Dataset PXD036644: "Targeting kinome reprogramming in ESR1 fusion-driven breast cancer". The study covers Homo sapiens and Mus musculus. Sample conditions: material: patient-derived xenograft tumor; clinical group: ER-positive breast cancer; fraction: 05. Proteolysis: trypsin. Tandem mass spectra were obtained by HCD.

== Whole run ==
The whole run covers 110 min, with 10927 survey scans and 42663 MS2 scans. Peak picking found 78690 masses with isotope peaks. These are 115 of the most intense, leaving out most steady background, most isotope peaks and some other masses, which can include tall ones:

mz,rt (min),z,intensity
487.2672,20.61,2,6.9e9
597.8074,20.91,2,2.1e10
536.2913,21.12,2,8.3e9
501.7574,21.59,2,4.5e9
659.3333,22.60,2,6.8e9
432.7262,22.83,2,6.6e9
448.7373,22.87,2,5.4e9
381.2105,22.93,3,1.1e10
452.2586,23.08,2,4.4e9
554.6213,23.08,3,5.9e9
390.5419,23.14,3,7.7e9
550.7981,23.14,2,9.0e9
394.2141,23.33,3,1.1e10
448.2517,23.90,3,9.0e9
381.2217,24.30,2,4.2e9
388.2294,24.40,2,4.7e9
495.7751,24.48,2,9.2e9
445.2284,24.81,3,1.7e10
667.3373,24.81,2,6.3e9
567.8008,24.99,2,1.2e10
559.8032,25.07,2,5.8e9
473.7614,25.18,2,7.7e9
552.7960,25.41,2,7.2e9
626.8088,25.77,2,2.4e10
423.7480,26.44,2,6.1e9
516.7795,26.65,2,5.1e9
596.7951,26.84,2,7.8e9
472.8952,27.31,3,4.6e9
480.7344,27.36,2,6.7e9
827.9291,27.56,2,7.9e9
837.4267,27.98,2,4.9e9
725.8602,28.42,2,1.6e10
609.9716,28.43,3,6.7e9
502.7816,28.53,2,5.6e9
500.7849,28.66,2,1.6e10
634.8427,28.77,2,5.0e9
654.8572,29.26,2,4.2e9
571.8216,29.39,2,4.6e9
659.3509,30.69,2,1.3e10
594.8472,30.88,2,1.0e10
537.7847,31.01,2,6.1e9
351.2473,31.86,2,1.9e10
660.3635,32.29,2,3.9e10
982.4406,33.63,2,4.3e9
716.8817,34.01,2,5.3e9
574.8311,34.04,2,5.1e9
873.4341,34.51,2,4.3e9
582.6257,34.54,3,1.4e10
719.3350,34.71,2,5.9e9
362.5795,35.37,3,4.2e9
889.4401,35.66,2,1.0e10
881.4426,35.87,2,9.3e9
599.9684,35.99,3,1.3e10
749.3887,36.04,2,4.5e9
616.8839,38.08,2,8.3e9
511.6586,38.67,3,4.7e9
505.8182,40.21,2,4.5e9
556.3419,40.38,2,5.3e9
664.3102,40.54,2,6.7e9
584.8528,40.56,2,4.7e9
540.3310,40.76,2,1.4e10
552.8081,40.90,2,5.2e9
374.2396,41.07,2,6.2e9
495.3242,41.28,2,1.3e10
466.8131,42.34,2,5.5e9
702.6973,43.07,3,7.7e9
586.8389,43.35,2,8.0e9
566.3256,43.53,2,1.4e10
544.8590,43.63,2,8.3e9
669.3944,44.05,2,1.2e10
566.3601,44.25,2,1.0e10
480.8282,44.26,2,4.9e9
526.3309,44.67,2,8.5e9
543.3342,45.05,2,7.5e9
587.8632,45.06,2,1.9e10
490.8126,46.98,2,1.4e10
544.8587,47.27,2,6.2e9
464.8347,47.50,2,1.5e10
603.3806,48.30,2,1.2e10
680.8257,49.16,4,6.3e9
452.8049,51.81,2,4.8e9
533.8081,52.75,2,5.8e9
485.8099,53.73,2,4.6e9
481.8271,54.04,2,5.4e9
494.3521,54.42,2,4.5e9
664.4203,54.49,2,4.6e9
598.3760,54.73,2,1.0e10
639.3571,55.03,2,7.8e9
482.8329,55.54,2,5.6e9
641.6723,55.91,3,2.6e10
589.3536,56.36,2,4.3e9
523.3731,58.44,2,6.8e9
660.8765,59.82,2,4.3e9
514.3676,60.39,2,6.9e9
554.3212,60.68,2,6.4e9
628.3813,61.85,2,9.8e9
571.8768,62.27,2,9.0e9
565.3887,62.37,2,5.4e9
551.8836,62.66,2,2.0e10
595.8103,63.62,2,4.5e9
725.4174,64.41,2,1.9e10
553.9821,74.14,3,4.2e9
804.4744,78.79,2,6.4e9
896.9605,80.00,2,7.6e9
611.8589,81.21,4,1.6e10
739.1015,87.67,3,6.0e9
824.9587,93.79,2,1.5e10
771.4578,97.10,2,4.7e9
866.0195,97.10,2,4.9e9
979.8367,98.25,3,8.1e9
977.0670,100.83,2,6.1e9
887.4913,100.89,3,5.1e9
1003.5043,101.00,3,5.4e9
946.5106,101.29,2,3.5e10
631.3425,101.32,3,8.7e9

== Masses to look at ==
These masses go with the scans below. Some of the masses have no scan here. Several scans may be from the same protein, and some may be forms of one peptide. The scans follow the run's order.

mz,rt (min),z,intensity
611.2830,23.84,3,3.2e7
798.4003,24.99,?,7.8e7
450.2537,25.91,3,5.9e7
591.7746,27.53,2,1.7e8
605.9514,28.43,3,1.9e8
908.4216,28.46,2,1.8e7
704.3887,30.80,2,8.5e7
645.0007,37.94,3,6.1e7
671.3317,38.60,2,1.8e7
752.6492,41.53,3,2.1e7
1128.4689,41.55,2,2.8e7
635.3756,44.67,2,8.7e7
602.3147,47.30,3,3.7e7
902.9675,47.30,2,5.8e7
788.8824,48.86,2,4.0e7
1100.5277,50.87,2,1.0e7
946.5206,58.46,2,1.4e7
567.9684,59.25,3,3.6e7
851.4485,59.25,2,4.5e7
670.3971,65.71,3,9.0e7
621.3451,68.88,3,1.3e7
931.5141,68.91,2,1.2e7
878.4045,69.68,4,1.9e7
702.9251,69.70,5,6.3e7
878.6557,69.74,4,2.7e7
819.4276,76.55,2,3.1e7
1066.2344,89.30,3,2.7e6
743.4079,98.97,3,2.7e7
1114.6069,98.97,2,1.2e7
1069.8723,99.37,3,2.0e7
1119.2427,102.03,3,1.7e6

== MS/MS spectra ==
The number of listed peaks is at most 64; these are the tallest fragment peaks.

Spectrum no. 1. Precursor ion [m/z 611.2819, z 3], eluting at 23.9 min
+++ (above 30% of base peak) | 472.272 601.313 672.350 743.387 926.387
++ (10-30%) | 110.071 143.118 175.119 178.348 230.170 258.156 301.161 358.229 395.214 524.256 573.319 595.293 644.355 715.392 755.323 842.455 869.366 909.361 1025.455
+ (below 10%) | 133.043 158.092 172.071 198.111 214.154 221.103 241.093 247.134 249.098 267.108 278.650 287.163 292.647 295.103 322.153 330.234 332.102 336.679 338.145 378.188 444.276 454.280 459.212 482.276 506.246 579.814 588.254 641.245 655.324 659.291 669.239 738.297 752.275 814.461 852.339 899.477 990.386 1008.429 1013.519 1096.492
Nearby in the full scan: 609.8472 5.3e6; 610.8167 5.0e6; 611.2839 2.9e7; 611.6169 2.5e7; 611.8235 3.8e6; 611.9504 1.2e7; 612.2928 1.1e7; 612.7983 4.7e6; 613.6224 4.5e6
Ions assigned: 175.119 y1, 322.153 y2, 459.212 y3, 588.254 y4, 659.291 y5, 990.386 y8, 358.229 b1, 472.272 b2, 601.313 b3, 672.350 b4, 743.387 b5, 842.455 b6, 899.477 b7, 1013.519 b8, 158.092 y1-NH3, 258.156 y2-CH4SO, 395.214 y3-CH4SO, 524.256 y4-CH4SO, 595.293 y5-CH4SO, 755.323 y6-CH4SO, 869.366 y7-CH4SO, 926.387 y8-CH4SO, 1025.455 y9-CH4SO, 1096.492 y10-CH4SO, 655.324 b4-NH3, 330.234 a1, 444.276 a2, 573.319 a3, 644.355 a4, 715.392 a5, 814.461 a6, 172.071 GN internal, 249.098 EH-H2O internal, 267.108 EH internal, 332.102 GNC[Carbamidomethyl] internal, 338.145 AEH internal, 110.071 imm H, 133.043 imm C(cam), 230.170 intact tag
Assignment: [TMT6plex]-QNEAAVGNC[Carbamidomethyl]AEHM[Oxidation]R (firm, 99%)

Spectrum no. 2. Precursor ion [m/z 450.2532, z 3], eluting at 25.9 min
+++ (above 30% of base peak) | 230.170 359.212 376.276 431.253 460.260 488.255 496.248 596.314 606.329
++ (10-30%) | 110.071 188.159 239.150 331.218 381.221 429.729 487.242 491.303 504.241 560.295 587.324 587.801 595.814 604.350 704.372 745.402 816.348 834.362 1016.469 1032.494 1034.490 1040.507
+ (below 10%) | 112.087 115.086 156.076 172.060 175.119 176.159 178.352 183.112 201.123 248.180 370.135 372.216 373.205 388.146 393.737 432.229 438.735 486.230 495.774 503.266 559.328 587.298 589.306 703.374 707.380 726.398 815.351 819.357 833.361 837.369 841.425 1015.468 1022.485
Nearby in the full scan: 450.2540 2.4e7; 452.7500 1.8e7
Ions assigned: 376.276 y1, 491.303 y2, 606.329 y3, 431.253 y5²⁺, 495.774 y6²⁺, 359.212 b1, 488.255 b2, 587.324 b3, 372.216 b4²⁺, 429.729 b5²⁺, 487.242 b6²⁺, 589.306 y3-NH3, 745.402 y4-NH3, 373.205 y4-NH3²⁺, 726.398 b4-NH3, 841.425 b5-NH3, 331.218 a1, 460.260 a2, 559.328 a3, 486.230 VRDD internal, 112.087 imm R-NH3, 230.170 intact tag
Assignment: [TMT6plex]-EEVRDDK[TMT6plex] (firm, 99%)

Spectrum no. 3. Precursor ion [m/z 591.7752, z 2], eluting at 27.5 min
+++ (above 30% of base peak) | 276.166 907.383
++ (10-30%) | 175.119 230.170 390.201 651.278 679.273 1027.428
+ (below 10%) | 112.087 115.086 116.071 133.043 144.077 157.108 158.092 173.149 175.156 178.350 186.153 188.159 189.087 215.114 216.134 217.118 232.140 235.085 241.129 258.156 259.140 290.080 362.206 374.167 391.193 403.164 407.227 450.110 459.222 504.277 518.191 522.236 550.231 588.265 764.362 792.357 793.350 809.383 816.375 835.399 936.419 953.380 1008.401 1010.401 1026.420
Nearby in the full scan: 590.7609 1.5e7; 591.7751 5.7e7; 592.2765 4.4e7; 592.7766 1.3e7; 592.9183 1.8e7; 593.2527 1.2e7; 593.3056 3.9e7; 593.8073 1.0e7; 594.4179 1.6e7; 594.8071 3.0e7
Ions assigned: 175.119 y1, 276.166 y2, 391.193 y3, 504.277 y4, 793.350 y6, 390.201 b1, 550.231 b2, 679.273 b3, 792.357 b4, 907.383 b5, 157.108 y1-H2O, 158.092 y1-NH3, 258.156 y2-H2O, 259.140 y2-NH3, 374.167 y3-NH3, 362.206 a1, 522.236 a2, 651.278 a3, 764.362 a4, 290.080 C[Carbamidomethyl]E internal, 403.164 C[Carbamidomethyl]EI internal, 518.191 C[Carbamidomethyl]EID internal, 112.087 imm R-NH3, 133.043 imm C(cam), 230.170 intact tag
Assignment: [TMT6plex]-C[Carbamidomethyl]C[Carbamidomethyl]EIDTR (firm, 99%)

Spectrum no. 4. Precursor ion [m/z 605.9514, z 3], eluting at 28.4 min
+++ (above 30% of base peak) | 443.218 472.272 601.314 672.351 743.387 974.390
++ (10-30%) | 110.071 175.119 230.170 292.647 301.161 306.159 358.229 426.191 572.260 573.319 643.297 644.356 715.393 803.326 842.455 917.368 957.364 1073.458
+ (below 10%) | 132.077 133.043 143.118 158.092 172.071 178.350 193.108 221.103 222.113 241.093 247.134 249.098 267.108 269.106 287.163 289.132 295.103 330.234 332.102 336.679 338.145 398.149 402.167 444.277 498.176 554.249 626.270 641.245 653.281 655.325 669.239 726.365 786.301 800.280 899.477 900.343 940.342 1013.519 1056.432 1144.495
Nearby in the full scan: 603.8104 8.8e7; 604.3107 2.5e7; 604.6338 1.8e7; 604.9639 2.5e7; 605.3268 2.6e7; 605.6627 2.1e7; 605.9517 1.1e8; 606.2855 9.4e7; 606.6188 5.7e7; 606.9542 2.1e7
Relative to scan 1, this peptide measures about 15.99 Da lighter. Recurring here: scan 1's b2, b3, b4, b5, b6, b7, b8 and y1. Shifted by that mass: that scan's y2 to 306.159, y3 to 443.218, y4 to 572.260, y5 to 643.297, y8 to 974.390.
Ions assigned: 175.119 y1, 306.159 y2, 443.218 y3, 222.113 y3²⁺, 572.260 y4, 643.297 y5, 803.326 y6, 402.167 y6²⁺, 917.368 y7, 974.390 y8, 1073.458 y9, 1144.495 y10, 358.229 b1, 472.272 b2, 601.314 b3, 672.351 b4, 743.387 b5, 842.455 b6, 899.477 b7, 1013.519 b8, 158.092 y1-NH3, 289.132 y2-NH3, 426.191 y3-NH3, 554.249 y4-H2O, 626.270 y5-NH3, 786.301 y6-NH3, 900.343 y7-NH3, 957.364 y8-NH3, 1056.432 y9-NH3, 655.325 b4-NH3, 726.365 b5-NH3, 330.234 a1, 444.277 a2, 573.319 a3, 644.356 a4, 715.393 a5, 172.071 GN internal, 249.098 EH-H2O internal, 267.108 EH internal, 269.106 HM internal, 332.102 GNC[Carbamidomethyl] internal, 338.145 AEH internal, 398.149 EHM internal, 498.176 C[Carbamidomethyl]AEH internal, 110.071 imm H, 133.043 imm C(cam), 230.170 intact tag
Assignment: [TMT6plex]-QNEAAVGNC[Carbamidomethyl]AEHMR (firm, 99%)

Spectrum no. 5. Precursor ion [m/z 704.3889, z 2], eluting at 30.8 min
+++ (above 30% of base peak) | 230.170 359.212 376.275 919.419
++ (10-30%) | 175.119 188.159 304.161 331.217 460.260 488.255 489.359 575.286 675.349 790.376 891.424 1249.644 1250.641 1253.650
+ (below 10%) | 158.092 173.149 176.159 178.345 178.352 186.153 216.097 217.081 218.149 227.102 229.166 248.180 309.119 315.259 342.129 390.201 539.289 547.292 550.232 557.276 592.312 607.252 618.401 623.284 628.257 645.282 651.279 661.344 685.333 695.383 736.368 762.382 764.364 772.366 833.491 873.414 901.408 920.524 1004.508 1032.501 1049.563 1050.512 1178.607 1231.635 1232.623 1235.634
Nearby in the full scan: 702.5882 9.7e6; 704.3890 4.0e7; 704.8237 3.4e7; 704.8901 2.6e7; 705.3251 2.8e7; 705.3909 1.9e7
Ions assigned: 376.275 y1, 489.359 y2, 618.401 y3, 833.491 y5, 920.524 y6, 1049.563 y7, 359.212 b1, 488.255 b2, 575.286 b3, 790.376 b5, 919.419 b6, 1032.501 b7, 557.276 b3-H2O, 685.333 b4-H2O, 772.366 b5-H2O, 901.408 b6-H2O, 331.217 a1, 460.260 a2, 547.292 a3, 762.382 a5, 891.424 a6, 1004.508 a7, 695.383 p-H2O²⁺, 216.097 SQ internal, 217.081 ES internal, 230.170 intact tag
Assignment: [TMT6plex]-EESQSEIK[TMT6plex] (firm, 99%)

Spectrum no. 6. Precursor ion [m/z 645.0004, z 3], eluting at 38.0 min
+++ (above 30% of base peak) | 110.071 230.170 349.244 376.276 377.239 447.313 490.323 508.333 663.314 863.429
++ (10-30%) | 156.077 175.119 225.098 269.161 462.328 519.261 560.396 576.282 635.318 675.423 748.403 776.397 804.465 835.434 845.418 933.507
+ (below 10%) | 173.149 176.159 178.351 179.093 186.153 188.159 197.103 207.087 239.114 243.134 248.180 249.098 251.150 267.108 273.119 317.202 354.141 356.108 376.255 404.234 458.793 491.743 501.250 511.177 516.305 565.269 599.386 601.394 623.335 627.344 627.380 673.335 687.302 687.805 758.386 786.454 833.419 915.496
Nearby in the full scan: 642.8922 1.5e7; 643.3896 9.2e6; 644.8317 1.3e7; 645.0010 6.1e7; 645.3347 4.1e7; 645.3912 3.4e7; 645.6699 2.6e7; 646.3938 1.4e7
Ions assigned: 376.276 y1, 447.313 y2, 560.396 y3, 675.423 y4, 804.465 y5, 933.507 y6, 317.202 b1, 404.234 b2, 519.261 b3, 576.282 b4, 663.314 b5, 776.397 b6, 863.429 b7, 565.269 b9²⁺, 687.302 b11²⁺, 786.454 y5-H2O, 915.496 y6-H2O, 501.250 b3-H2O, 758.386 b6-H2O, 845.418 b7-H2O, 491.743 b8-H2O²⁺, 635.318 a5, 748.403 a6, 835.434 a7, 197.103 SH-CO internal, 207.087 SH-H2O internal, 225.098 SH internal, 239.114 HE-CO internal, 249.098 HE-H2O internal, 267.108 HE internal, 354.141 SHE internal, 511.177 HEED internal, 110.071 imm H, 230.170 intact tag
Assignment: [TMT6plex]-SSDGSLSHEEDLAK[TMT6plex] (firm, 99%)

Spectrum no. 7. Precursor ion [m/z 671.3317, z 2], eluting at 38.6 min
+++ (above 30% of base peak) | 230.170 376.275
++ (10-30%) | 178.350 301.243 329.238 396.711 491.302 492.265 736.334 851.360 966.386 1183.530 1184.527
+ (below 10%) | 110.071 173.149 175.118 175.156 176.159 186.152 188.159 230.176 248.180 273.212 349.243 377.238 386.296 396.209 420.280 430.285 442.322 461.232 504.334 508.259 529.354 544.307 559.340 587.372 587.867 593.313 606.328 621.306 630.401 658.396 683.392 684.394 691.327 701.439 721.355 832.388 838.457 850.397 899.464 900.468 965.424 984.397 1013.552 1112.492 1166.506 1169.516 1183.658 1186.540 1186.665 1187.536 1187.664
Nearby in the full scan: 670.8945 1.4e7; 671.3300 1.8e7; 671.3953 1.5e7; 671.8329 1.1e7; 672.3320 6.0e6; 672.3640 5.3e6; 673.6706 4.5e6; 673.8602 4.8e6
Ions assigned: 376.275 y1, 491.302 y2, 606.328 y3, 721.355 y4, 850.397 y5, 965.424 y6, 377.238 b1, 492.265 b2, 621.306 b3, 736.334 b4, 851.360 b5, 966.386 b6, 832.388 y5-H2O, 349.243 a1, 593.313 a3, 230.170 intact tag
Assignment: [TMT6plex]-FDEDDDK[TMT6plex] (firm, 99%)

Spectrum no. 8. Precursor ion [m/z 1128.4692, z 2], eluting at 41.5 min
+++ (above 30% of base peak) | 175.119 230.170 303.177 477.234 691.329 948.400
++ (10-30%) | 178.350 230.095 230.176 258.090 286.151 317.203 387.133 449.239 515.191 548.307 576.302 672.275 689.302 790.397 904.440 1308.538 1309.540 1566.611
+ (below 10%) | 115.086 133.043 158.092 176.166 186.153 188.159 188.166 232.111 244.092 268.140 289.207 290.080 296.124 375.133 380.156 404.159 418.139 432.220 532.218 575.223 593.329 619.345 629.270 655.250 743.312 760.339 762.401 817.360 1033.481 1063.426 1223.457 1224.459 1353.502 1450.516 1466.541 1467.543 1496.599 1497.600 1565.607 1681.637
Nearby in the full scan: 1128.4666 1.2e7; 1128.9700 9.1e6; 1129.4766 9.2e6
Ions assigned: 175.119 y1, 303.177 y2, 432.220 y3, 689.302 y5, 760.339 y6, 817.360 y7, 948.400 y8, 1063.426 y9, 532.218 y9²⁺, 1223.457 y10, 1466.541 y12, 1565.607 y13, 317.203 b1, 477.234 b2, 576.302 b3, 691.329 b4, 790.397 b5, 904.440 b6, 1033.481 b7, 1308.538 b9, 1496.599 b11, 158.092 y1-NH3, 286.151 y2-NH3, 575.223 y4-NH3, 672.275 y5-NH3, 743.312 y6-NH3, 289.207 a1, 449.239 a2, 548.307 a3, 762.401 a5, 230.095 PC[Carbamidomethyl]-CO internal, 244.092 NE internal, 258.090 PC[Carbamidomethyl] internal, 290.080 EC[Carbamidomethyl] internal, 375.133 C[Carbamidomethyl]VD internal, 387.133 PC[Carbamidomethyl]E internal, 418.139 C[Carbamidomethyl]EQ internal, 515.191 PC[Carbamidomethyl]EQ internal, 133.043 imm C(cam), 230.170 intact tag, 1224.459 y10+i, 1309.540 b9+i, 1467.543 y12+i, 1497.600 b11+i
Assignment: [TMT6plex]-SC[Carbamidomethyl]VDVNEC[Carbamidomethyl]DMGAPC[Carbamidomethyl]EQR (firm, 99%)

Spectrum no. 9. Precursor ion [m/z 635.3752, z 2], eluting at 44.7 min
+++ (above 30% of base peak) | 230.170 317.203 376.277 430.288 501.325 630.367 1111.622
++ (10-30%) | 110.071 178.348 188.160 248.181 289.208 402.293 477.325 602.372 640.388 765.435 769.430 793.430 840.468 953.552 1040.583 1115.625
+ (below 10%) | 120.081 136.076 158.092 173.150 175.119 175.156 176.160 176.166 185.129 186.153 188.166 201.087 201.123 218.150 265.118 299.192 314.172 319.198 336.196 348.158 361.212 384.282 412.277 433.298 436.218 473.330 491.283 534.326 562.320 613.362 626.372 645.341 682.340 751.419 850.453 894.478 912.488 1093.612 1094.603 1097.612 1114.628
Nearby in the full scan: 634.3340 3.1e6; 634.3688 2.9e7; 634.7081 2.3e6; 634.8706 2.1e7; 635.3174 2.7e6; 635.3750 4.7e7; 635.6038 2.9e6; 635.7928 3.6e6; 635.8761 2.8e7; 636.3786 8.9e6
Ions assigned: 376.277 y1, 477.325 y2, 640.388 y3, 769.430 y4, 840.468 y5, 953.552 y6, 317.203 b1, 430.288 b2, 501.325 b3, 630.367 b4, 793.430 b5, 894.478 b6, 751.419 y4-H2O, 412.277 b2-H2O, 289.208 a1, 402.293 a2, 473.330 a3, 602.372 a4, 765.435 a5, 626.372 p-H2O²⁺, 185.129 LA internal, 201.087 AE internal, 265.118 YT internal, 314.172 LAE internal, 136.076 imm Y, 230.170 intact tag
Assignment: [TMT6plex]-SLAEYTK[TMT6plex] (firm, 99%)

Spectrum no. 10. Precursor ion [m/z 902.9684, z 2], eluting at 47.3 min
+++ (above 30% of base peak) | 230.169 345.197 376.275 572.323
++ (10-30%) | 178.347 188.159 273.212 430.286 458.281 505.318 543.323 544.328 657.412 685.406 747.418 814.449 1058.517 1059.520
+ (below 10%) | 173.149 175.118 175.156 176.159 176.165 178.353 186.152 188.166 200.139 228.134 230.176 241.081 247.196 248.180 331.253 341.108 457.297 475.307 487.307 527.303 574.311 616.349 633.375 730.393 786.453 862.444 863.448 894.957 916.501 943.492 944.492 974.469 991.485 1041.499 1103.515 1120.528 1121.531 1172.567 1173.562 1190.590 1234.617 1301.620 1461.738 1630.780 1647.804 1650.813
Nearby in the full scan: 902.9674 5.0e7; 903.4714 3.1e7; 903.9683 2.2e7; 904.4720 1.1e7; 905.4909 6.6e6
Ions assigned: 376.275 y1, 505.318 y2, 633.375 y3, 747.418 y4, 862.444 y5, 991.485 y6, 1120.528 y7, 345.197 b1, 458.281 b2, 572.323 b3, 685.406 b4, 814.449 b5, 943.492 b6, 1058.517 b7, 1172.567 b8, 487.307 y2-H2O, 616.349 y3-NH3, 730.393 y4-NH3, 974.469 y6-NH3, 1041.499 b7-NH3, 430.286 a2, 544.328 a3, 657.412 a4, 786.453 a5, 200.139 LN-CO internal, 228.134 LN internal, 230.169 intact tag
Assignment: [TMT6plex]-DLNLEEDNQEK[TMT6plex] (firm, 99%)

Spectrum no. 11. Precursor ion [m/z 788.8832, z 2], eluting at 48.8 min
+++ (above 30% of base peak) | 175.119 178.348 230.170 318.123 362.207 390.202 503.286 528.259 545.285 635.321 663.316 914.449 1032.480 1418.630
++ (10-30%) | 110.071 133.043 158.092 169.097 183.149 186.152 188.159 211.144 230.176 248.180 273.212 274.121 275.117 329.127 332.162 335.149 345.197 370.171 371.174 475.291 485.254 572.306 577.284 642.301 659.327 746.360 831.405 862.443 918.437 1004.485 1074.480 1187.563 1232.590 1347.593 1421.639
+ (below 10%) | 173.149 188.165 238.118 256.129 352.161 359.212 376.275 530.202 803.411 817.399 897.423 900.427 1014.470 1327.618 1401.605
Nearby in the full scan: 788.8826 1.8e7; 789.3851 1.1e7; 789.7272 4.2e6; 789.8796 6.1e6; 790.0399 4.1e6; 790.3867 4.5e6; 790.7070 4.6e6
Ions assigned: 175.119 y1, 335.149 y2, 545.285 y4, 659.327 y5, 746.360 y6, 817.399 y7, 914.449 y8, 1074.480 y9, 1187.563 y10, 390.202 b1, 503.286 b2, 663.316 b3, 831.405 b5, 918.437 b6, 1032.480 b7, 158.092 y1-NH3, 318.123 y2-NH3, 528.259 y4-NH3, 642.301 y5-NH3, 897.423 y8-NH3, 900.427 b6-H2O, 1014.470 b7-H2O, 362.207 a1, 475.291 a2, 635.321 a3, 803.411 a5, 1004.485 a7, 169.097 PA internal, 183.149 PL-CO internal, 211.144 PL internal, 238.118 PAS-H2O internal, 256.129 PAS internal, 274.121 LC[Carbamidomethyl] internal, 329.127 C[Carbamidomethyl]PA internal, 370.171 PASN internal, 371.174 LC[Carbamidomethyl]P internal, 133.043 imm C(cam), 230.170 intact tag
Assignment: [TMT6plex]-C[Carbamidomethyl]LC[Carbamidomethyl]PASNPLC[Carbamidomethyl]R (firm, 99%)

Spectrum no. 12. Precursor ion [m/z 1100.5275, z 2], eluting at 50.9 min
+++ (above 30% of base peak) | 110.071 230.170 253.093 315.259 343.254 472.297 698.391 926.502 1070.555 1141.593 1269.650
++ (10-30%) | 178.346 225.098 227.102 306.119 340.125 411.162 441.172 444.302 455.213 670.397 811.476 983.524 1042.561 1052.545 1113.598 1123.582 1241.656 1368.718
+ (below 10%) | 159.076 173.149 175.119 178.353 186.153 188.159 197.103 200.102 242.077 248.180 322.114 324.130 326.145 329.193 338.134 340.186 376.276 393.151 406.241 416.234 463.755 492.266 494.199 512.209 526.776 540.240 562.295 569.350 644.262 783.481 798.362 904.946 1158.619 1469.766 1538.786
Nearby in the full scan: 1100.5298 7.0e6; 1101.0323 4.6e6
Ions assigned: 644.262 y6, 343.254 b1, 472.297 b2, 569.350 b3, 698.391 b4, 811.476 b5, 926.502 b6, 983.524 b7, 1070.555 b8, 1141.593 b9, 1269.650 b10, 1368.718 b11, 1469.766 b12, 904.946 b15²⁺, 1052.545 b8-H2O, 1123.582 b9-H2O, 1538.786 b13-H2O, 315.259 a1, 444.302 a2, 670.397 a4, 783.481 a5, 1042.561 a8, 1113.598 a9, 1241.656 a10, 159.076 SA internal, 197.103 SH-CO internal, 200.102 AQ internal, 225.098 SH internal, 227.102 EP internal, 253.093 HD internal, 322.114 SHD-H2O internal, 324.130 HDA internal, 326.145 TSH internal, 340.125 SHD internal, 340.186 PEL internal, 411.162 SHDA internal, 441.172 TSHD internal, 455.213 PELD internal, 110.071 imm H, 230.170 intact tag
Assignment: [TMT6plex]-IEPELDGSAQVTSHDASTN (firm, 99%)

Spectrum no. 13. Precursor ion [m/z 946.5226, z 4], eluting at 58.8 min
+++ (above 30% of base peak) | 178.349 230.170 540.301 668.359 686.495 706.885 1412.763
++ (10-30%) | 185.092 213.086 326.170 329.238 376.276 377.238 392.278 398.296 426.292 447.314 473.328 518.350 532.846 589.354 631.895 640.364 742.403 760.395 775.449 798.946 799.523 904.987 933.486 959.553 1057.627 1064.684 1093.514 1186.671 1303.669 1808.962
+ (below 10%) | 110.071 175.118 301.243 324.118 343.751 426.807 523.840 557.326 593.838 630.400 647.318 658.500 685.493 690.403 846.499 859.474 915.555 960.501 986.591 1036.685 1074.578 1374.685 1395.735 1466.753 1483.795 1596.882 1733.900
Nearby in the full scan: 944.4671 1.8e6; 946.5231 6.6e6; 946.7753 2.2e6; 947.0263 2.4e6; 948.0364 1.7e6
Ions assigned: 376.276 y1, 473.328 y2, 915.555 y6, 986.591 y7, 1057.627 y8, 1186.671 y9, 593.838 y9²⁺, 1412.763 y11, 706.885 y11²⁺, 1483.795 y12, 742.403 y12²⁺, 1596.882 y13, 798.946 y13²⁺, 1808.962 y15, 904.987 y15²⁺, 329.238 b1, 686.495 b2, 343.751 b2²⁺, 392.278 b3²⁺, 1064.684 b6, 532.846 b6²⁺, 631.895 b8²⁺, 775.449 b11²⁺, 1395.735 y11-NH3, 960.501 y16-NH3²⁺, 523.840 b6-H2O²⁺, 301.243 a1, 658.500 a2, 1036.685 a6, 185.092 PS internal, 213.086 PD internal, 326.170 PDL internal, 230.170 intact tag
Assignment: [TMT6plex]-VK[TMT6plex]PPPSPTTEGPSLQPDLAPEEAAGTQRPK[TMT6plex] (firm, 99%)

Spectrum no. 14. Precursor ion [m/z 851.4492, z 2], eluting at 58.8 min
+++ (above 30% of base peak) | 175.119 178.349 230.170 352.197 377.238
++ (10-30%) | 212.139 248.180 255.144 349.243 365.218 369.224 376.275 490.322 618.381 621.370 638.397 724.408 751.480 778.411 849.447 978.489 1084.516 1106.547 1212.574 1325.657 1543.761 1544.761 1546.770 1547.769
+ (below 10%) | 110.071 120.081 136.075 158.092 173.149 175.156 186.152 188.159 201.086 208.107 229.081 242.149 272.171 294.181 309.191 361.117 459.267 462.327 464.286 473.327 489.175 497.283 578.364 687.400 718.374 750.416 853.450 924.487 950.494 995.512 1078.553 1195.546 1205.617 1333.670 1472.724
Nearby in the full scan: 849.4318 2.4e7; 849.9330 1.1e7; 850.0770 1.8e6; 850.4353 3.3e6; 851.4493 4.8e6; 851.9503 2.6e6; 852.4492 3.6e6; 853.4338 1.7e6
Ions assigned: 175.119 y1, 272.171 y2, 369.224 y3, 497.283 y4, 724.408 y6, 853.450 y7, 924.487 y8, 1084.516 y9, 1212.574 y10, 1325.657 y11, 377.238 b1, 490.322 b2, 618.381 b3, 778.411 b4, 849.447 b5, 978.489 b6, 1106.547 b7, 1205.617 b8, 1333.670 b9, 158.092 y1-NH3, 255.144 y2-NH3, 352.197 y3-NH3, 1195.546 y10-NH3, 349.243 a1, 462.327 a2, 750.416 a4, 950.494 a6, 1078.553 a7, 201.086 AE internal, 242.149 LQ internal, 361.117 C[Carbamidomethyl]AE internal, 489.175 QC[Carbamidomethyl]AE internal, 120.081 imm F, 230.170 intact tag
Assignment: [TMT6plex]-FLQC[Carbamidomethyl]AEQVQPPR (firm, 99%)

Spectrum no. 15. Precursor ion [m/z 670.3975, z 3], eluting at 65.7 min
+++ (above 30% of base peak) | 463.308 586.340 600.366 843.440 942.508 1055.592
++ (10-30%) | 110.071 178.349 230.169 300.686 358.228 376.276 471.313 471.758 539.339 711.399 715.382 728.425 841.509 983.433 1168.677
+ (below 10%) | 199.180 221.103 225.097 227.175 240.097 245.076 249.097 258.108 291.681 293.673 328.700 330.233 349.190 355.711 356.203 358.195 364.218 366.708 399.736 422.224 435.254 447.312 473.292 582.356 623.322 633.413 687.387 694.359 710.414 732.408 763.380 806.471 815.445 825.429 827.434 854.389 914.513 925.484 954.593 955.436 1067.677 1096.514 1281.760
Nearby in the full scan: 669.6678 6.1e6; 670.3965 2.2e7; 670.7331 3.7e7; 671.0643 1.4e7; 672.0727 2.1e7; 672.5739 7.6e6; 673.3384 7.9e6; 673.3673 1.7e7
Ions assigned: 376.276 y1, 463.308 y2, 600.366 y3, 300.686 y3²⁺, 728.425 y4, 841.509 y5, 954.593 y6, 1067.677 y7, 358.228 b1, 471.313 b2, 586.340 b3, 715.382 b4, 843.440 b5, 942.508 b6, 1055.592 b7, 1168.677 b8, 1281.760 b9, 582.356 y3-H2O, 291.681 y3-H2O²⁺, 710.414 y4-H2O, 711.399 y4-NH3, 355.711 y4-H2O²⁺, 356.203 y4-NH3²⁺, 825.429 b5-H2O, 925.484 b6-NH3, 330.233 a1, 687.387 a4, 815.445 a5, 914.513 a6, 199.180 LL-CO internal, 225.097 HS internal, 227.175 LL internal, 240.097 EQ-H2O internal, 245.076 DE internal, 258.108 EQ internal, 110.071 imm H, 230.169 intact tag
Assignment: [TMT6plex]-QLDEQVLLLQHSK[TMT6plex] (firm, 99%)

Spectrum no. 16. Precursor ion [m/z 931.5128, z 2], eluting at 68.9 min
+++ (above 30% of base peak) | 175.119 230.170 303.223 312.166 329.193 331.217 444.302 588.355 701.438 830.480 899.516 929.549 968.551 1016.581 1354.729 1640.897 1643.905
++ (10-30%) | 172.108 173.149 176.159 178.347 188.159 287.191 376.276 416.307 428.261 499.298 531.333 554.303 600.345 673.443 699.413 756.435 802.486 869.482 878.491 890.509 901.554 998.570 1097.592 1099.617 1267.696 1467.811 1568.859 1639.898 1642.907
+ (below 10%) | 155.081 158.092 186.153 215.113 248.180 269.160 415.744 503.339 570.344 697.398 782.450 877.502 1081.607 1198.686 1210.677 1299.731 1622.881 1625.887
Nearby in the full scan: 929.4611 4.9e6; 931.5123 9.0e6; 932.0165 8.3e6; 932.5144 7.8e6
Ions assigned: 175.119 y1, 329.193 y3, 428.261 y4, 499.298 y5, 600.345 y6, 699.413 y7, 331.217 b1, 444.302 b2, 531.333 b3, 588.355 b4, 701.438 b5, 830.480 b6, 929.549 b7, 1016.581 b8, 158.092 y1-NH3, 215.113 y2-NH3, 312.166 y3-NH3, 782.450 y8-CH4SO, 869.482 y9-CH4SO, 968.551 y10-CH4SO, 1097.592 y11-CH4SO, 1210.677 y12-CH4SO, 1267.696 y13-CH4SO, 1354.729 y14-CH4SO, 1467.811 y15-CH4SO, 570.344 b4-H2O, 998.570 b8-H2O, 1099.617 b9-CH4SO, 1198.686 b10-CH4SO, 1299.731 b11-CH4SO, 303.223 a1, 416.307 a2, 503.339 a3, 673.443 a5, 802.486 a6, 901.554 a7, 899.516 p-CH4SO²⁺, 155.081 PG internal, 230.170 intact tag
Assignment: [TMT6plex]-TLSGLEVSM[Oxidation]VTAVPGR (firm, 99%)

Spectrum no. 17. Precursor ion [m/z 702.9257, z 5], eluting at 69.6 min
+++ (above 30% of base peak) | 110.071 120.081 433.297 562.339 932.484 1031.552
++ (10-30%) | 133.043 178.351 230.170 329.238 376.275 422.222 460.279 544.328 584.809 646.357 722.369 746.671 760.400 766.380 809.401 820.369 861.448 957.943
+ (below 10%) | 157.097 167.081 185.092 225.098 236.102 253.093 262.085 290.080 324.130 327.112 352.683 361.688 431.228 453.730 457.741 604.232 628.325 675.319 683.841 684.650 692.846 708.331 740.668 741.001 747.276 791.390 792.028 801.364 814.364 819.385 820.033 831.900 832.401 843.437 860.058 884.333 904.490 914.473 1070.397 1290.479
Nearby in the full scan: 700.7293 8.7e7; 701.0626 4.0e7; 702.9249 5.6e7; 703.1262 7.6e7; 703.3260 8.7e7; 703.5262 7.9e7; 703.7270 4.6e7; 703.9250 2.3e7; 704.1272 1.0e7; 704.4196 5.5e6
Ions assigned: 376.275 y1, 433.297 y2, 562.339 y3, 722.369 y4, 361.688 y4²⁺, 809.401 y5, 453.730 y6²⁺, 329.238 b1, 460.279 b2, 646.357 b3, 760.400 b4, 861.448 b5, 932.484 b6, 1031.552 b7, 584.809 b8²⁺, 628.325 b9²⁺, 692.846 b10²⁺, 766.380 b11²⁺, 831.900 b12²⁺, 957.943 b14²⁺, 684.650 b15³⁺, 708.331 b16³⁺, 746.671 b17³⁺, 820.033 b19³⁺, 544.328 y3-H2O, 352.683 y4-H2O²⁺, 791.390 y5-H2O, 843.437 b5-H2O, 914.473 b6-H2O, 683.841 b10-H2O²⁺, 904.490 a6, 157.097 PS-CO internal, 167.081 PS-H2O internal, 185.092 PS internal, 225.098 HS internal, 253.093 HD internal, 262.085 C[Carbamidomethyl]E-CO internal, 290.080 C[Carbamidomethyl]E internal, 324.130 DHA internal, 110.071 imm H, 120.081 imm F, 133.043 imm C(cam), 230.170 intact tag, 820.369 b19³⁺+i, 832.401 b12²⁺+i
Assignment: [TMT6plex]-VMWNTAVHSEFMHDHADYGFPSC[Carbamidomethyl]EGK[TMT6plex] (firm, 99%)

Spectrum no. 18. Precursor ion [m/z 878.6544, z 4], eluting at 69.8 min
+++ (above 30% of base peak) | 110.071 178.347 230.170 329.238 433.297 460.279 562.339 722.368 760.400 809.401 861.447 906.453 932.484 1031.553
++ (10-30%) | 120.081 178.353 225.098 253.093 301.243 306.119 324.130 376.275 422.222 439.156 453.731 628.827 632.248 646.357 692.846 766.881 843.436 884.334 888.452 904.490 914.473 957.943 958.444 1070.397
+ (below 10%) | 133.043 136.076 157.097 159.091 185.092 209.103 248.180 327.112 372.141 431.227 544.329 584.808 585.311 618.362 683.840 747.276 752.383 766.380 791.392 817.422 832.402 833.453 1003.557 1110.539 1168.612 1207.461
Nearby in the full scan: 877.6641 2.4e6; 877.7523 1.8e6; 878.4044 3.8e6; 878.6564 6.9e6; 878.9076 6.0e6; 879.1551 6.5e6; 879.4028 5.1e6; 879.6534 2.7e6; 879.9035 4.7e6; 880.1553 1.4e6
Ions assigned: 376.275 y1, 433.297 y2, 562.339 y3, 722.368 y4, 809.401 y5, 906.453 y6, 453.731 y6²⁺, 1110.539 y8, 329.238 b1, 460.279 b2, 646.357 b3, 760.400 b4, 861.447 b5, 932.484 b6, 1031.553 b7, 1168.612 b8, 584.808 b8²⁺, 692.846 b10²⁺, 766.380 b11²⁺, 957.943 b14²⁺, 544.329 y3-H2O, 791.392 y5-H2O, 843.436 b5-H2O, 914.473 b6-H2O, 683.840 b10-H2O²⁺, 301.243 a1, 618.362 a3, 833.453 a5, 904.490 a6, 1003.557 a7, 157.097 PS-CO internal, 185.092 PS internal, 209.103 HA internal, 225.098 HS internal, 253.093 HD internal, 324.130 DHA internal, 439.156 DHAD internal, 110.071 imm H, 120.081 imm F, 133.043 imm C(cam), 136.076 imm Y, 159.091 imm W, 230.170 intact tag, 585.311 b8²⁺+i, 766.881 b11²⁺+i, 958.444 b14²⁺+i
Assignment: [TMT6plex]-VMWNTAVHSEFMHDHADYGFPSC[Carbamidomethyl]EGK[TMT6plex] picked at isotope +1 (firm, 99%)

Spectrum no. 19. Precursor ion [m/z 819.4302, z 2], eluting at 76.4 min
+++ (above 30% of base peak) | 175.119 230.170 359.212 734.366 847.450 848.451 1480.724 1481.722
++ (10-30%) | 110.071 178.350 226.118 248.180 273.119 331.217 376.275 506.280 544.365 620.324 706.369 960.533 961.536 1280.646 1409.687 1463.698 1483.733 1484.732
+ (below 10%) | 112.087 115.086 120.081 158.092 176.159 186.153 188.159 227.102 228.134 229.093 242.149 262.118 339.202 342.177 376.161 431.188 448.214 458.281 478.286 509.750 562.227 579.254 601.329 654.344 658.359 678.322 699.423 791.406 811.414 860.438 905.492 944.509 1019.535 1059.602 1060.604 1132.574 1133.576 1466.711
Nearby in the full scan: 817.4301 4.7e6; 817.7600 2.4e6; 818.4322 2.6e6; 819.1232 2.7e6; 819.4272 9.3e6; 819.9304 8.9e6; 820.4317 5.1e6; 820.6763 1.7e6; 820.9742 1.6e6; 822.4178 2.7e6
Ions assigned: 175.119 y1, 448.214 y4, 579.254 y5, 678.322 y6, 791.406 y7, 1132.574 y10, 359.212 b1, 506.280 b2, 620.324 b3, 734.366 b4, 847.450 b5, 960.533 b6, 1059.602 b7, 158.092 y1-NH3, 273.119 y2-NH3, 431.188 y4-NH3, 562.227 y5-NH3, 331.217 a1, 478.286 a2, 706.369 a4, 342.177 NNL internal, 376.161 FNN internal, 112.087 imm R-NH3, 120.081 imm F, 230.170 intact tag, 848.451 b5+i
Assignment: [TMT6plex]-EFNNLLVMGTDR (firm, 99%)

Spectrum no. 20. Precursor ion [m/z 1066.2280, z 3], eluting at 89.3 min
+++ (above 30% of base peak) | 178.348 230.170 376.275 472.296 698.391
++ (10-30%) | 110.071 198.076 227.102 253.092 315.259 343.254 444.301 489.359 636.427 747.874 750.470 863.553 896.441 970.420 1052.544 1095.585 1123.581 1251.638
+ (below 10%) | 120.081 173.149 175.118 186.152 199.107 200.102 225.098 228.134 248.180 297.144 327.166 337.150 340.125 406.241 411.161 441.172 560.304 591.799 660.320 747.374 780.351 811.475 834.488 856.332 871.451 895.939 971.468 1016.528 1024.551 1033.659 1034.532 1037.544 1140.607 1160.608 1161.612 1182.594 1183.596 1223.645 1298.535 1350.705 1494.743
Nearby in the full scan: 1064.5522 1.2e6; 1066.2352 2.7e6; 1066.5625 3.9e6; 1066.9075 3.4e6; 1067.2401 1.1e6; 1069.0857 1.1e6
Relative to scan 12, the neutral mass is about 996.62 Da heavier. Shared peaks include scan 12's b1, b2, b4 and b5.
Ions assigned: 376.275 y1, 489.359 y2, 636.427 y3, 750.470 y4, 863.553 y5, 1033.659 y7, 343.254 b1, 472.296 b2, 698.391 b4, 811.475 b5, 1052.544 b8, 1123.581 b9, 1251.638 b10, 1350.705 b11, 895.939 b15²⁺, 1034.532 b8-H2O, 315.259 a1, 444.301 a2, 1024.551 a8, 1095.585 a9, 1223.645 a10, 199.107 EP-CO internal, 200.102 AQ internal, 225.098 SH internal, 227.102 EP internal, 228.134 QV internal, 253.092 HD internal, 340.125 SHD internal, 411.161 SHDA internal, 441.172 TSHD internal, 110.071 imm H, 120.081 imm F, 230.170 intact tag, 896.441 b15²⁺+i
Assignment: [TMT6plex]-IEPELD[Dehydrated]GSAQVTSHDASTNGLINFIK[TMT6plex] (fair, 75%) or [TMT6plex]-IEPELDGS[Dehydrated]AQVTSHDASTNGLINFIK[TMT6plex] (speculative, 15%)
These differ only in where the modification sits.

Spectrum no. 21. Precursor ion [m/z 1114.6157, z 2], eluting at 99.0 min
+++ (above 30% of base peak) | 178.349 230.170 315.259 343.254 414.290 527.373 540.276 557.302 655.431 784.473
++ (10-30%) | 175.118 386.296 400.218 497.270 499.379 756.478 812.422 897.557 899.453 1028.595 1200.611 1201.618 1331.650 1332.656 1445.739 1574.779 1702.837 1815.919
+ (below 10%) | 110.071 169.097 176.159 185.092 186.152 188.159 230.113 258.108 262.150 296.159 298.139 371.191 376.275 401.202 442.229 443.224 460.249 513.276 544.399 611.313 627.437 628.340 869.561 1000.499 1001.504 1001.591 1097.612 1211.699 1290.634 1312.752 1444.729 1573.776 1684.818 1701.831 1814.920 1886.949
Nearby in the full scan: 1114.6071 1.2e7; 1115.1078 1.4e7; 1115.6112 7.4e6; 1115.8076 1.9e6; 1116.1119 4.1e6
Ions assigned: 175.118 y1, 262.150 y2, 460.249 y4, 557.302 y5, 628.340 y6, 812.422 y8, 899.453 y9, 1000.499 y10, 1200.611 y12, 1331.650 y13, 1444.729 y14, 1573.776 y15, 1701.831 y16, 1814.920 y17, 343.254 b1, 414.290 b2, 527.373 b3, 655.431 b4, 784.473 b5, 897.557 b6, 1028.595 b7, 443.224 y4-NH3, 540.276 y5-NH3, 611.313 y6-NH3, 1684.818 y16-NH3, 1097.612 b8-H2O, 315.259 a1, 386.296 a2, 499.379 a3, 627.437 a4, 756.478 a5, 869.561 a6, 169.097 AP internal, 185.092 SP internal, 230.113 QE-CO internal, 258.108 QE internal, 296.159 PPT internal, 371.191 IQE internal, 442.229 AIQE internal, 230.170 intact tag, 1001.504 y10+i, 1201.618 y12+i, 1332.656 y13+i
Assignment: [TMT6plex]-LAIQEIMSLTSPSAPPTSR (good, 90%)

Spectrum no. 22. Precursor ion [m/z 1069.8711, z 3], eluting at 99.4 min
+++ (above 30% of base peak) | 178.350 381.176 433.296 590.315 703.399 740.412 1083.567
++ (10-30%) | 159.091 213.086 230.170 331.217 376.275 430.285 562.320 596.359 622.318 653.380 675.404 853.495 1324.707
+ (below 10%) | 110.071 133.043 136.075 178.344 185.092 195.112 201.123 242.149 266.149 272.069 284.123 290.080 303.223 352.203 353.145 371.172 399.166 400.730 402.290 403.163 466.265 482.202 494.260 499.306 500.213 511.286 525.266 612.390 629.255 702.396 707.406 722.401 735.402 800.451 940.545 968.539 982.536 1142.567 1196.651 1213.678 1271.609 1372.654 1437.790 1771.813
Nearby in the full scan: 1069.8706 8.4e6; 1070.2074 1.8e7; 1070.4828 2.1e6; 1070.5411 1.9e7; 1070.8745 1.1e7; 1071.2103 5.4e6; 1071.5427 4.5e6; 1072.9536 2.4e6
Ions assigned: 376.275 y1, 433.296 y2, 596.359 y3, 653.380 y4, 740.412 y5, 853.495 y6, 982.536 y7, 1142.567 y8, 1271.609 y9, 1372.654 y10, 331.217 b1, 430.285 b2, 590.315 b3, 703.399 b4, 800.451 b5, 968.539 b7, 1083.567 b8, 1196.651 b9, 1324.707 b10, 1437.790 b11, 722.401 y5-H2O, 303.223 a1, 402.290 a2, 562.320 a3, 675.404 a4, 940.545 a7, 185.092 PD-CO internal, 195.112 PP internal, 201.123 LS internal, 213.086 PD internal, 242.149 LQ internal, 266.149 PPA internal, 272.069 EC[Carbamidomethyl]-H2O internal, 284.123 PAD internal, 290.080 EC[Carbamidomethyl] internal, 371.172 C[Carbamidomethyl]LP internal, 381.176 PPAD internal, 399.166 PDW internal, 403.163 DWT internal, 494.260 PPADL internal, 500.213 PDWT internal, 525.266 PADLQ internal, 622.318 PPADLQ internal, 629.255 PDWTE internal, 133.043 imm C(cam), 136.075 imm Y, 159.091 imm W, 230.170 intact tag
Assignment: [TMT6plex]-TVC[Carbamidomethyl]LPPADLQLPDWTEC[Carbamidomethyl]ELSGYGK[TMT6plex] (firm, 99%)

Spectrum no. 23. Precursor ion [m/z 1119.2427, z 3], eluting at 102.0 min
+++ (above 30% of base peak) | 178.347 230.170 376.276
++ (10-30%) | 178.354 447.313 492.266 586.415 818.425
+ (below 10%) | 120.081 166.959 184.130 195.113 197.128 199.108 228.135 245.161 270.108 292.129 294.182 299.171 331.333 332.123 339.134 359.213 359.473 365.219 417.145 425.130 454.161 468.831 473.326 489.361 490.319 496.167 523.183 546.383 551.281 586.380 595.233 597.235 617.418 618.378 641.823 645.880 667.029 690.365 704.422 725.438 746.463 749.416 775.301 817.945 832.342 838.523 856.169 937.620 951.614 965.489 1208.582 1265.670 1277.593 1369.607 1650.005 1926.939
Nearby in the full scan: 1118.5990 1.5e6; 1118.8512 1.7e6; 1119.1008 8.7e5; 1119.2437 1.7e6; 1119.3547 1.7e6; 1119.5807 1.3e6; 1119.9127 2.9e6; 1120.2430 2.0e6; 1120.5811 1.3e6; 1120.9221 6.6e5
Ions assigned: 376.276 y1, 447.313 y2, 546.383 y3, 617.418 y4, 746.463 y5, 492.266 b2, 690.365 b4, 818.425 b5, 965.489 b6, 1208.582 b8, 365.219 y5-NH3²⁺, 299.171 IQG internal, 120.081 imm F, 230.170 intact tag
Assignment: [TMT6plex]-FDPTQFQDC[Carbamidomethyl]IIQGLTETGTDLEAVAK[TMT6plex] (good, 90%)

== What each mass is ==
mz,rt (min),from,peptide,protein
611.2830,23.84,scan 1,[TMT6plex]-QNEAAVGNC[Carbamidomethyl]AEHM[Oxidation]R,CHCHD5
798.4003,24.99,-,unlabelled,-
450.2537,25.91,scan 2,[TMT6plex]-EEVRDDK[TMT6plex],PPFIA1
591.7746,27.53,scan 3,[TMT6plex]-C[Carbamidomethyl]C[Carbamidomethyl]EIDTR,PLAT
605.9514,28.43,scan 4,[TMT6plex]-QNEAAVGNC[Carbamidomethyl]AEHMR,CHCHD5
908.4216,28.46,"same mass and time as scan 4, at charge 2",[TMT6plex]-QNEAAVGNC[Carbamidomethyl]AEHMR,CHCHD5
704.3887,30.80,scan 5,[TMT6plex]-EESQSEIK[TMT6plex],PPFIA1
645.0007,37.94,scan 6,[TMT6plex]-SSDGSLSHEEDLAK[TMT6plex],PPFIA1
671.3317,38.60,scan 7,[TMT6plex]-FDEDDDK[TMT6plex],PPFIA1
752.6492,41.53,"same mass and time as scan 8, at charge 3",[TMT6plex]-SC[Carbamidomethyl]VDVNEC[Carbamidomethyl]DMGAPC[Carbamidomethyl]EQR,EFEMP2
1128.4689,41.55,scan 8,[TMT6plex]-SC[Carbamidomethyl]VDVNEC[Carbamidomethyl]DMGAPC[Carbamidomethyl]EQR,EFEMP2
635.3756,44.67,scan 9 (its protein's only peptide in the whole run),[TMT6plex]-SLAEYTK[TMT6plex],Cd209d (rests on one peptide)
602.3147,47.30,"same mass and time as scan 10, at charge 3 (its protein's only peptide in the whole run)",[TMT6plex]-DLNLEEDNQEK[TMT6plex],Ifi205a (rests on one peptide)
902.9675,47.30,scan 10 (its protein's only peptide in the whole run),[TMT6plex]-DLNLEEDNQEK[TMT6plex],Ifi205a (rests on one peptide)
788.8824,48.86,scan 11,[TMT6plex]-C[Carbamidomethyl]LC[Carbamidomethyl]PASNPLC[Carbamidomethyl]R,EFEMP2
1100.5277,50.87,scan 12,[TMT6plex]-IEPELDGSAQVTSHDASTN,GPI
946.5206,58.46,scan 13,[TMT6plex]-VK[TMT6plex]PPPSPTTEGPSLQPDLAPEEAAGTQRPK[TMT6plex],Pakap (or a close relative)
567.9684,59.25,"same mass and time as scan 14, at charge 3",[TMT6plex]-FLQC[Carbamidomethyl]AEQVQPPR,CHCHD5
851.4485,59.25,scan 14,[TMT6plex]-FLQC[Carbamidomethyl]AEQVQPPR,CHCHD5
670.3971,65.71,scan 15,[TMT6plex]-QLDEQVLLLQHSK[TMT6plex],Pakap
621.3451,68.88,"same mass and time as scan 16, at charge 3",[TMT6plex]-TLSGLEVSM[Oxidation]VTAVPGR,GSR
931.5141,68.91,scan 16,[TMT6plex]-TLSGLEVSM[Oxidation]VTAVPGR,GSR
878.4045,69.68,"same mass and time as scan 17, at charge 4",[TMT6plex]-VMWNTAVHSEFMHDHADYGFPSC[Carbamidomethyl]EGK[TMT6plex],GSR
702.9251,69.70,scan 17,[TMT6plex]-VMWNTAVHSEFMHDHADYGFPSC[Carbamidomethyl]EGK[TMT6plex],GSR
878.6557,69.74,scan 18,[TMT6plex]-VMWNTAVHSEFMHDHADYGFPSC[Carbamidomethyl]EGK[TMT6plex] picked at isotope +1,GSR
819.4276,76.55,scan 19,[TMT6plex]-EFNNLLVMGTDR,PPFIA1
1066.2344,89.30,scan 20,[TMT6plex]-IEPELD[Dehydrated]GSAQVTSHDASTNGLINFIK[TMT6plex] (site uncertain),GPI
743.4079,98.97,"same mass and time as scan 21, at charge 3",[TMT6plex]-LAIQEIMSLTSPSAPPTSR,PPFIA1
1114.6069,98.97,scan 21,[TMT6plex]-LAIQEIMSLTSPSAPPTSR,PPFIA1
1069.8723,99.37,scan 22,[TMT6plex]-TVC[Carbamidomethyl]LPPADLQLPDWTEC[Carbamidomethyl]ELSGYGK[TMT6plex],PLAT
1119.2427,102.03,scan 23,[TMT6plex]-FDPTQFQDC[Carbamidomethyl]IIQGLTETGTDLEAVAK[TMT6plex],BZW1

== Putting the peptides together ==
- Scans 1, 4 and 14: 2 peptides of Coiled-coil-helix-coiled-coil-helix domain-containing protein 5 (CHCHD5, Q9BSY4). These scans cover residues 71-84 and 86-97 of its 110 residues.
- Scans 2, 5, 6, 7, 19 and 21: 6 peptides of Liprin-alpha-1 (PPFIA1, Q13136). These scans cover residues 238-251, 727-733, 936-954, 1039-1046, 1113-1124 and 1126-1132 of its 1202 residues.
- Scans 3 and 22: 2 peptides of Tissue-type plasminogen activator (PLAT, P00750). These scans cover residues 118-124 and 428-451 of its 562 residues.
- Scans 8 and 11: 2 peptides of EGF-containing fibulin-like extracellular matrix protein 2 (EFEMP2, O95967). These scans cover residues 200-216 and 327-337 of its 443 residues.
- Scans 12 and 20: 2 peptides of Glucose-6-phosphate isomerase (GPI, P06744). These scans cover residues 525-550 of its 558 residues.
- Scans 13 and 15: 2 peptides of PALM2-AKAP2 fusion protein (Pakap, O54931, Mus musculus). These scans cover residues 30-42 and 990-1019 of its 1089 residues. 1 of the peptides could also come from a close relative.
- Scans 16, 17 and 18: 2 peptides of Glutathione reductase, mitochondrial (GSR, P00390). These scans cover residues 112-137 and 301-316 of its 522 residues.